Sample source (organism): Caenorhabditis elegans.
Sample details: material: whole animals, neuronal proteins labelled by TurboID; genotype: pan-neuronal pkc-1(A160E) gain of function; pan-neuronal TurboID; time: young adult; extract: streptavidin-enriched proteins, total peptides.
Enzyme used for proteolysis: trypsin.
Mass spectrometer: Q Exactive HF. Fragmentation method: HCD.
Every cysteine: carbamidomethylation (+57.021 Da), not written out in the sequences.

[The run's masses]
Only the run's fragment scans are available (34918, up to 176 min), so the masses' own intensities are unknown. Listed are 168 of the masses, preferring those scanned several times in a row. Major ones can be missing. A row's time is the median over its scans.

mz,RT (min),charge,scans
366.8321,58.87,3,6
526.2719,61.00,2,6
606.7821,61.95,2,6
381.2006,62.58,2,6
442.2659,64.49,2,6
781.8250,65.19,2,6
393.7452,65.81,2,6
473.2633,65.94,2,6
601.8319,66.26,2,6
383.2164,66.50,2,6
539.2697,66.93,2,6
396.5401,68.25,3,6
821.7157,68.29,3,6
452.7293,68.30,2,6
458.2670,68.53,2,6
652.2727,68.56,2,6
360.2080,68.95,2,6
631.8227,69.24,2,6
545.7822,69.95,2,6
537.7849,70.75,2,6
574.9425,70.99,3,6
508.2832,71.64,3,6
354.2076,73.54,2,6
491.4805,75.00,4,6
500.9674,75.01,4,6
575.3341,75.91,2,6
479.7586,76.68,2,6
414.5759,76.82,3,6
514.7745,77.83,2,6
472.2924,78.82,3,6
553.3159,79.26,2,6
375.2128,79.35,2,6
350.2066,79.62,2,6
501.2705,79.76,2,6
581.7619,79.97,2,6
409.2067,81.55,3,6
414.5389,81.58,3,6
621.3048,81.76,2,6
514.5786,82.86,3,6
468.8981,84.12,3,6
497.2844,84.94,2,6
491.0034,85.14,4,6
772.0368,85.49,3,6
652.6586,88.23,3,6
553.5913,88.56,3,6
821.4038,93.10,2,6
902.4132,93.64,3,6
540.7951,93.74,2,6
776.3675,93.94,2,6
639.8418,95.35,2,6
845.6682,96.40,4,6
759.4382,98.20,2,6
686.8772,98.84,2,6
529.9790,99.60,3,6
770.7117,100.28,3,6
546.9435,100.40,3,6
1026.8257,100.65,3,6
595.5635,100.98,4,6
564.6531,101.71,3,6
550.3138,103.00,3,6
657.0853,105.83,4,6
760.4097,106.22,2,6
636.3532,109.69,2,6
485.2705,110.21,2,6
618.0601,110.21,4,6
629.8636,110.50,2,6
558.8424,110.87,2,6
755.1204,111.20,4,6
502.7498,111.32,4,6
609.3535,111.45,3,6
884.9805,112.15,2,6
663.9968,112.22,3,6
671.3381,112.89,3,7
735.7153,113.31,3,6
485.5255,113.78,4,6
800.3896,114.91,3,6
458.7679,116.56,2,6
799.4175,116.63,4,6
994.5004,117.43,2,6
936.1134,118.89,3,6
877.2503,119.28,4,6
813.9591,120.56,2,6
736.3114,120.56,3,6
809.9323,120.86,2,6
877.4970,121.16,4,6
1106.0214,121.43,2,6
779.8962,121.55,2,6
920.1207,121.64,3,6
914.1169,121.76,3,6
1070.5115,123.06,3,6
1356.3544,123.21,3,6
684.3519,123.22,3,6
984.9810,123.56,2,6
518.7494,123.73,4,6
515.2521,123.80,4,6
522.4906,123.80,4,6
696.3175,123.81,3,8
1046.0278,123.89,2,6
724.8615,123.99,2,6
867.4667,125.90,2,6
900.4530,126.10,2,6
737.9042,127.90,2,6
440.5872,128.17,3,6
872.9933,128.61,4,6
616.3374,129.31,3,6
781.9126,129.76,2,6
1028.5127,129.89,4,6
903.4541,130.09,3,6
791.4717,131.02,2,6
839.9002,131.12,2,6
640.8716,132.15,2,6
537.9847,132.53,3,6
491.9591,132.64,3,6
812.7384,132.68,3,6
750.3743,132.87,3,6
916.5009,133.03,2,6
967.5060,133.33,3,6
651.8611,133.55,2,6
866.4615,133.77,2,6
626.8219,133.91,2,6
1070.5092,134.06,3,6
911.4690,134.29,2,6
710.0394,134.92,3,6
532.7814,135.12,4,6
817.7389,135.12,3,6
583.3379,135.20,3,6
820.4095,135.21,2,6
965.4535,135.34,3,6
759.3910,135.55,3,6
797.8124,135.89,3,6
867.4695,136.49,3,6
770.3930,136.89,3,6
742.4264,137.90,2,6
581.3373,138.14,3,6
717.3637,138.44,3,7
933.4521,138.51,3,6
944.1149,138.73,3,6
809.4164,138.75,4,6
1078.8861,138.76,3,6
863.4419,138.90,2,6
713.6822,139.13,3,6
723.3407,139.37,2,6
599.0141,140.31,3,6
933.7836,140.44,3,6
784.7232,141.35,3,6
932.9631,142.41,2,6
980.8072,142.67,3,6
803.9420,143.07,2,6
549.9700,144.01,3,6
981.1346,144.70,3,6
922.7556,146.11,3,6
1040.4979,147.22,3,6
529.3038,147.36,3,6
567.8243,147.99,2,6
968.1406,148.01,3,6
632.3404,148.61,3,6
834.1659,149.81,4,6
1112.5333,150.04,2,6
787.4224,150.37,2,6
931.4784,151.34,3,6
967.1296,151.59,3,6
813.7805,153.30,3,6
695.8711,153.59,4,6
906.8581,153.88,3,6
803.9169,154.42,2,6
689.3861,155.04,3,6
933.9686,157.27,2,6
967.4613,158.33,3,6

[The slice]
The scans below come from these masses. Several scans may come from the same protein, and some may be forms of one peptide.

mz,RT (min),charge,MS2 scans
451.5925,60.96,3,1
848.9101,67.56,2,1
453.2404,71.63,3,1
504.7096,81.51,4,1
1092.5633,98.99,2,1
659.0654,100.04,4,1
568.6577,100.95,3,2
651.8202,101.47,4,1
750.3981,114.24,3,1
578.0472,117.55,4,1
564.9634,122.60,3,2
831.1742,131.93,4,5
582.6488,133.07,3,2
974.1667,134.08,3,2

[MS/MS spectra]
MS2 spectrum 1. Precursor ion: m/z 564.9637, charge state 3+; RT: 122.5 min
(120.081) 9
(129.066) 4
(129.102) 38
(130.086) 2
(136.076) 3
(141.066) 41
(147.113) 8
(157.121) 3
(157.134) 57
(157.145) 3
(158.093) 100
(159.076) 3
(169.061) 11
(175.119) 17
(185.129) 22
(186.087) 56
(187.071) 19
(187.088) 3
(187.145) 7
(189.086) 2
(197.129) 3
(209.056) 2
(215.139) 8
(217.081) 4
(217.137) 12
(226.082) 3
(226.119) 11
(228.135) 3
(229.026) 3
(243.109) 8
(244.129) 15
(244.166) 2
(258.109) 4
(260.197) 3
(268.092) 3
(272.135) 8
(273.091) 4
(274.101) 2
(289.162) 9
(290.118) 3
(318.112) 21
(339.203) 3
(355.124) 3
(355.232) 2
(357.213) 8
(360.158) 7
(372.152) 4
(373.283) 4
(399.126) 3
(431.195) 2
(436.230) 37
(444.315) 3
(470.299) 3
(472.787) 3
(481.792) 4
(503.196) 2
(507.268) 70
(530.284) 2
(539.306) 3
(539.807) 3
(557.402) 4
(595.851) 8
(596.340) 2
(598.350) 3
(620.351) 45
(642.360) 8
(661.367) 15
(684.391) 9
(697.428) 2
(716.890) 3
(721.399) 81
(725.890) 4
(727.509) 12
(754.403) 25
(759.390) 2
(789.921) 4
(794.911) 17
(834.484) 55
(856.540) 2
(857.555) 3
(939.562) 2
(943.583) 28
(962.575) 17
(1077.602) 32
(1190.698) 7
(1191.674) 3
Matches:
- NAGEMIDKLTLAFNR (very high)
From: F-ATPase gamma subunit (CELE_Y69A2AR.18, Q95XJ0)
Matched peaks: y1 at 175.119, y2 at 289.162, y3 at 436.230, y4 at 507.268, y5 at 620.351, y6 at 721.399, y7 at 834.484, y8 at 962.575, y8 2+ at 481.792, y9 at 1077.602, y9 2+ at 539.306, y10 at 1190.698, y10 2+ at 595.851, y11 2+ at 661.367, y12 2+ at 725.890, y13 2+ at 754.403, y14 2+ at 789.921, b2 at 186.087, b3 at 243.109, b4 at 372.152, b5 at 503.196, y2-NH3 at 272.135, y8-H2O 2+ at 472.787, y12-H2O 2+ at 716.890, b2-NH3 at 169.061, b3-NH3 at 226.082, b4-NH3 at 355.124, a2 at 158.093, AG internal at 129.066, LA-CO internal at 157.134, GE-CO internal at 159.076, LA internal at 185.129, GE internal at 187.071, LT-CO internal at 187.145, LT-H2O internal at 197.129, LT internal at 215.139, DK internal at 244.129, AGE internal at 258.109, GEM internal at 318.112, IDK internal at 357.213, MID internal at 360.158, GEMI internal at 431.195, IDKL internal at 470.299, F immonium at 120.081, y9 2+ iso1 at 539.807

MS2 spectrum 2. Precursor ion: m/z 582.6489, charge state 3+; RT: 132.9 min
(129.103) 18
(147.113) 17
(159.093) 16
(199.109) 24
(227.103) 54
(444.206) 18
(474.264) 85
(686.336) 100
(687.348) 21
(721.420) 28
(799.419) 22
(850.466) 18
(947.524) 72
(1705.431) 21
Matches:
- KEDALEIPELSNFLK (high)
From: Piwi domain-containing protein (csr-1, H2KZD5)
Matched peaks: y1 at 147.113, y6 at 721.420, y7 at 850.466, y8 at 947.524, y8 2+ at 474.264, b4 at 444.206, b6 at 686.336, b7 at 799.419, y1-H2O at 129.103, PE-CO internal at 199.109, PE internal at 227.103

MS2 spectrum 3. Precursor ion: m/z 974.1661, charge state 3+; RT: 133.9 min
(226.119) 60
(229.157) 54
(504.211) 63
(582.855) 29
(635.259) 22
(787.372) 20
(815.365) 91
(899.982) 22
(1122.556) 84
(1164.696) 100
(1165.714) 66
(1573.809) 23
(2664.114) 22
Matches:
- SAQHYDLPPIPQYDMPPIVVGEAVVGK (low)
From: Protein kinase domain-containing protein (hpo-34, Q93637), if the peptide is right
Matched peaks: y12 at 1164.696, y12 2+ at 582.855, y15 at 1573.809, y17 2+ at 899.982, b7 at 815.365, b10 at 1122.556, a7 at 787.372, PQ internal at 226.119, PQYD internal at 504.211

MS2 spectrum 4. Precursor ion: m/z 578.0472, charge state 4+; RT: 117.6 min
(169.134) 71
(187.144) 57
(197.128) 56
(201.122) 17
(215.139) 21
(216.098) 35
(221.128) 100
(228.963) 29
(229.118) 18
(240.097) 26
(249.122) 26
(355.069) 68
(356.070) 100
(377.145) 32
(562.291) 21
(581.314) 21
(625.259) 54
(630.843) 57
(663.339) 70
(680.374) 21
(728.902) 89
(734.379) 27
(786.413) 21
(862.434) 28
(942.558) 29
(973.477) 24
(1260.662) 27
Matches:
- TFFDNIDPVVEGVEKQESKK (high)
From: F-ATPase gamma subunit (CELE_Y69A2AR.18, Q95XJ0)
Matched peaks: y10 2+ at 581.314, y11 at 1260.662, y11 2+ at 630.843, y12 2+ at 680.374, y13 2+ at 728.902, y14 2+ at 786.413, b2 at 249.122, b5 at 625.259, a2 at 221.128, FDN internal at 377.145

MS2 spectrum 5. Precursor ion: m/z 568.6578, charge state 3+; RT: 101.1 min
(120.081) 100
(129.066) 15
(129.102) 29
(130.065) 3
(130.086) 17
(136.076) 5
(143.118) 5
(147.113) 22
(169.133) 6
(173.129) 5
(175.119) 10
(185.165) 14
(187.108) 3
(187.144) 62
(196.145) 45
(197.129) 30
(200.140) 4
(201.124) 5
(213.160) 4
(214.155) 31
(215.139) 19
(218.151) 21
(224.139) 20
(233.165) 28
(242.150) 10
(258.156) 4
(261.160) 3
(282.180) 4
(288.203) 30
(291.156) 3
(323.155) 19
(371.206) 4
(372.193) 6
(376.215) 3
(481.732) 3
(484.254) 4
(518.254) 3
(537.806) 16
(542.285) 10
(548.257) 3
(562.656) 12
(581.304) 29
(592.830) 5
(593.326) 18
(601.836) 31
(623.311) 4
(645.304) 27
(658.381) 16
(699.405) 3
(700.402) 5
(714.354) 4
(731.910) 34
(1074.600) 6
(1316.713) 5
Matches:
- QIFIQAFRPVQGTAK (very high)
From: Piwi domain-containing protein (csr-1, H2KZD5)
Matched peaks: y1 at 147.113, y2 at 218.151, y4 at 376.215, y7 at 700.402, y10 at 1074.600, y10 2+ at 537.806, y11 2+ at 601.836, y12 2+ at 658.381, y13 2+ at 731.910, b2 at 242.150, y1-H2O at 129.102, y1-NH3 at 130.086, y2-H2O at 200.140, y2-NH3 at 201.124, y11-H2O 2+ at 592.830, y11-NH3 2+ at 593.326, b2-H2O at 224.139, b3-H2O at 371.206, b3-NH3 at 372.193, a2 at 214.155, precursor-H2O 3+ at 562.656, PV-CO internal at 169.133, PV internal at 197.129, IF-CO internal at 233.165, IF internal at 261.160, F immonium at 120.081

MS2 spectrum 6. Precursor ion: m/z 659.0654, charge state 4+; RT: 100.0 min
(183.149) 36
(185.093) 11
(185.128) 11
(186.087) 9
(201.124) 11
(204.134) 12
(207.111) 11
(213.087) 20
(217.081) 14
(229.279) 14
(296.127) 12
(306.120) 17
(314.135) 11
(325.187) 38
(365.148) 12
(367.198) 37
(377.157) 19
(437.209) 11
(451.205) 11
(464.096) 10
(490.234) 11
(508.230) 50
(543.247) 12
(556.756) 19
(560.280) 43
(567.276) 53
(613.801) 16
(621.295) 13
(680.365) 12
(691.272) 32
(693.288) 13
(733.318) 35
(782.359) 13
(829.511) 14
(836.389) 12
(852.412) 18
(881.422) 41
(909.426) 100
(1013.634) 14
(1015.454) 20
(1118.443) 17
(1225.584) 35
Matches:
- GGHHGNMPINPLPDTSVGGDIAEYGK (high)
From: Piwi domain-containing protein (csr-1, H2KZD5)
Matched peaks: y2 at 204.134, y3 at 367.198, y5 at 567.276, y6 at 680.365, y8 at 852.412, y9 at 909.426, b7 at 691.272, b9 2+ at 451.205, b10 at 1015.454, b10 2+ at 508.230, b11 2+ at 556.756, b12 at 1225.584, PD-CO internal at 185.093, IA internal at 185.128, PD internal at 213.087, DT internal at 217.081, PDT-H2O internal at 296.127, PDT internal at 314.135, PIN internal at 325.187

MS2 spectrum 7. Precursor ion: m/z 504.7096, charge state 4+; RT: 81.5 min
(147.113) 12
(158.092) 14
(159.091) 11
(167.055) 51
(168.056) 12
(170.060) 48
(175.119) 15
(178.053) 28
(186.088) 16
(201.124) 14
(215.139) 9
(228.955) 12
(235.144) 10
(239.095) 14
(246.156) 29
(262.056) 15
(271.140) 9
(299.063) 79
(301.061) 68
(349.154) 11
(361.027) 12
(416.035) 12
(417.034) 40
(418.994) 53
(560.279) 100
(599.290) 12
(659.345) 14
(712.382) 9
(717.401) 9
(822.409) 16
Matches: no reliable match

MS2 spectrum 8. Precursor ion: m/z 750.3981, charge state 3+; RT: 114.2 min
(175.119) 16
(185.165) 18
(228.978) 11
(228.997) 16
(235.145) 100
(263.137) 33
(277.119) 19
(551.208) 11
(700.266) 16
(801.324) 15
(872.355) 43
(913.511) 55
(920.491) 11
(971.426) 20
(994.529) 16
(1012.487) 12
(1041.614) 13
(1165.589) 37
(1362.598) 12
Matches:
- YVFEIEVAQEKPVNLDTVR (high)
From: 26S proteasome non-ATPase regulatory subunit 8 (rpn-12, Q23449)
Matched peaks: y1 at 175.119, y8 at 913.511, y9 at 1041.614, y16 2+ at 920.491, b2 at 263.137, a2 at 235.145, FE internal at 277.119

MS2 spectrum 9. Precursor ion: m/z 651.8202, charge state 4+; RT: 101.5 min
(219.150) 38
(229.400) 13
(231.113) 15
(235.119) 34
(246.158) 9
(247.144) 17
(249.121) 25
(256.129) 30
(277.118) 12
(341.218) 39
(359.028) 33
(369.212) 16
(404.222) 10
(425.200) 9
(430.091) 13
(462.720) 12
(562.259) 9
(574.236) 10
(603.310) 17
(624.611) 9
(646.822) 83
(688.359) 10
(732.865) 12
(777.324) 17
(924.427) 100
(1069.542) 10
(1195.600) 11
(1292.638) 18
Matches:
- EFMTTQGVFVATPTGIPHQHYDK (high)
From: Uncharacterized protein (C46G7.2, O02141)
Matched peaks: y3 at 425.200, y4 at 562.259, y7 at 924.427, y7 2+ at 462.720, y11 at 1292.638, y11 2+ at 646.822, y13 2+ at 732.865, b2 at 277.118, b7-H2O at 777.324, a2 at 249.121, VF-CO internal at 219.150, PH internal at 235.119, VF internal at 247.144, PTG internal at 256.129, VATP internal at 369.212

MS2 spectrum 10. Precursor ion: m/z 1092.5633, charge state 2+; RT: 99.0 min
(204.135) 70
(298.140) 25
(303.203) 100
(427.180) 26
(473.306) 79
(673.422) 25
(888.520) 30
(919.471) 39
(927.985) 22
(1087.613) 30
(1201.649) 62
Matches:
- DTLPAEENLNAQNTSIGIVGK (high)
From: Proteasome subunit alpha type-1 (pas-6, O44156)
Matched peaks: y2 at 204.135, y3 at 303.203, y5 at 473.306, y7 at 673.422, y9 at 888.520, y11 at 1087.613, y12 at 1201.649, y18 2+ at 927.985, y18-NH3 2+ at 919.471, PAE internal at 298.140, PAEE internal at 427.180

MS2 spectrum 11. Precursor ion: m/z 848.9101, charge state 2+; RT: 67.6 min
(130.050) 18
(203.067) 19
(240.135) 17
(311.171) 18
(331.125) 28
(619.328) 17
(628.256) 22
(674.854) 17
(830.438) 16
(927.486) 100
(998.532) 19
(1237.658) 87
Matches:
- [Acetyl]-SSDQPAAAPHLTGTSSK (high)
From: General transcription factor IIH subunit 4 (gtf-2h4, K8F7X5)
Matched peaks: y8 at 830.438, y9 at 927.486, y10 at 998.532, y13 at 1237.658, y13 2+ at 619.328, b1 at 130.050, b6 at 628.256, SD internal at 203.067, PAA internal at 240.135, PAAA internal at 311.171, SDQ internal at 331.125

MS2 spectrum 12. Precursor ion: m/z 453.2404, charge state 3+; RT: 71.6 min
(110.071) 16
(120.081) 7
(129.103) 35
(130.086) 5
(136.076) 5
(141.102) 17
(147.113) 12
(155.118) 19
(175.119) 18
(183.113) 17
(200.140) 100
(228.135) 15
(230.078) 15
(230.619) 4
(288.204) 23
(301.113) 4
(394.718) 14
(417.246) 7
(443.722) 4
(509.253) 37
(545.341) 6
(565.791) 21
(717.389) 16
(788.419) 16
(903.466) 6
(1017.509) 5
Matches:
- NILNN[Deamidated]AGDKEIR (high)
- NILN[Deamidated]NAGDKEIR (very low)
From: F-ATPase gamma subunit (CELE_Y69A2AR.18, Q95XJ0)
Matched peaks for the first candidate: y1 at 175.119, y2 at 288.204, y3 at 417.246, y4 at 545.341, y6 at 717.389, y7 at 788.419, y7 2+ at 394.718, y9 2+ at 509.253, y10 2+ at 565.791, b2 at 228.135, y8-NH3 2+ at 443.722, a2 at 200.140, NN[Deamidated] internal at 230.078, NN[Deamidated]A internal at 301.113

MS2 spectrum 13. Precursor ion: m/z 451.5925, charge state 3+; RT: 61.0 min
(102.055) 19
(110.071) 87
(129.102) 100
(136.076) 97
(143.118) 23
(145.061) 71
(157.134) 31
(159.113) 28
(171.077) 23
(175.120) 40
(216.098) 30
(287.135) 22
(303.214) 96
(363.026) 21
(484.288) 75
Matches:
- SGAAVPNKLPDKR (very high)
From: Hyccin (CELE_D1069.3, Q6A586)
Matched peaks: y1 at 175.120, y2 at 303.214, y8 2+ at 484.288, b2 at 145.061, b3 at 216.098, b4 at 287.135

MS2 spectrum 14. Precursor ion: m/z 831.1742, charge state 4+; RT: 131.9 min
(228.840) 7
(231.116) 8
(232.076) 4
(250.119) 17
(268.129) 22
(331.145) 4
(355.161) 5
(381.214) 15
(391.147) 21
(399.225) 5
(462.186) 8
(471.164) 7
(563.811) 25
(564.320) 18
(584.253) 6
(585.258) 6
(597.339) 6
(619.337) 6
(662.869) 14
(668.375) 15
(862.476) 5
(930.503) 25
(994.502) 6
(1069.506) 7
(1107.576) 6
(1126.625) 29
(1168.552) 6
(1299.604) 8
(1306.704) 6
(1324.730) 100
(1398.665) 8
Matches:
- MVCAVCSLHQLVNSPTSIPTPVYVAHELAK (high)
From: Piwi domain-containing protein (csr-1, H2KZD5)
Matched peaks: y5 at 597.339, y6 at 668.375, y8 at 930.503, y10 at 1126.625, y10 2+ at 563.811, y12 at 1324.730, y12 2+ at 662.869, b2 at 231.116, b3 at 391.147, b4 at 462.186, b11 at 1299.604, b12 at 1398.665, y12-H2O at 1306.704, b10-NH3 2+ at 585.258, CA internal at 232.076, VCA internal at 331.145, PTSI internal at 399.225

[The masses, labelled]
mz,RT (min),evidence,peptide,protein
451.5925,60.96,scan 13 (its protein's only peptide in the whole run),SGAAVPNKLPDKR,Hyccin (Q6A586) (rests on one peptide)
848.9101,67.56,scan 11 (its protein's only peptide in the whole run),[Acetyl]-SSDQPAAAPHLTGTSSK,gtf-2h4 (rests on one peptide)
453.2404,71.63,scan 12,NILNN[Deamidated]AGDKEIR (site uncertain),F-ATPase gamma subunit (Q95XJ0)
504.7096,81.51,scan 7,not assigned,-
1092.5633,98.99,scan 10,DTLPAEENLNAQNTSIGIVGK,pas-6
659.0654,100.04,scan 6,GGHHGNMPINPLPDTSVGGDIAEYGK,csr-1
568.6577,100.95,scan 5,QIFIQAFRPVQGTAK,csr-1
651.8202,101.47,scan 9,EFMTTQGVFVATPTGIPHQHYDK,C46G7.2
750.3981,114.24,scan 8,YVFEIEVAQEKPVNLDTVR,rpn-12
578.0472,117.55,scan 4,TFFDNIDPVVEGVEKQESKK,F-ATPase gamma subunit (Q95XJ0)
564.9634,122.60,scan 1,NAGEMIDKLTLAFNR,F-ATPase gamma subunit (Q95XJ0)
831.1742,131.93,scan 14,MVCAVCSLHQLVNSPTSIPTPVYVAHELAK,csr-1
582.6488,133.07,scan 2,KEDALEIPELSNFLK,csr-1
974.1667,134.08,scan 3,SAQHYDLPPIPQYDMPPIVVGEAVVGK (uncertain),"hpo-34, if the peptide is right"

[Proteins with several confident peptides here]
- Scans 1, 4 and 12: 3 peptides of F-ATPase gamma subunit (CELE_Y69A2AR.18, Q95XJ0). These scans cover residues 75-94, 120-131 and 265-279 of its 299 residues.
- Scans 2, 5, 6 and 14: 4 peptides of Piwi domain-containing protein (csr-1, H2KZD5). These scans cover residues 269-283, 898-923, 925-939 and 960-989 of its 1030 residues.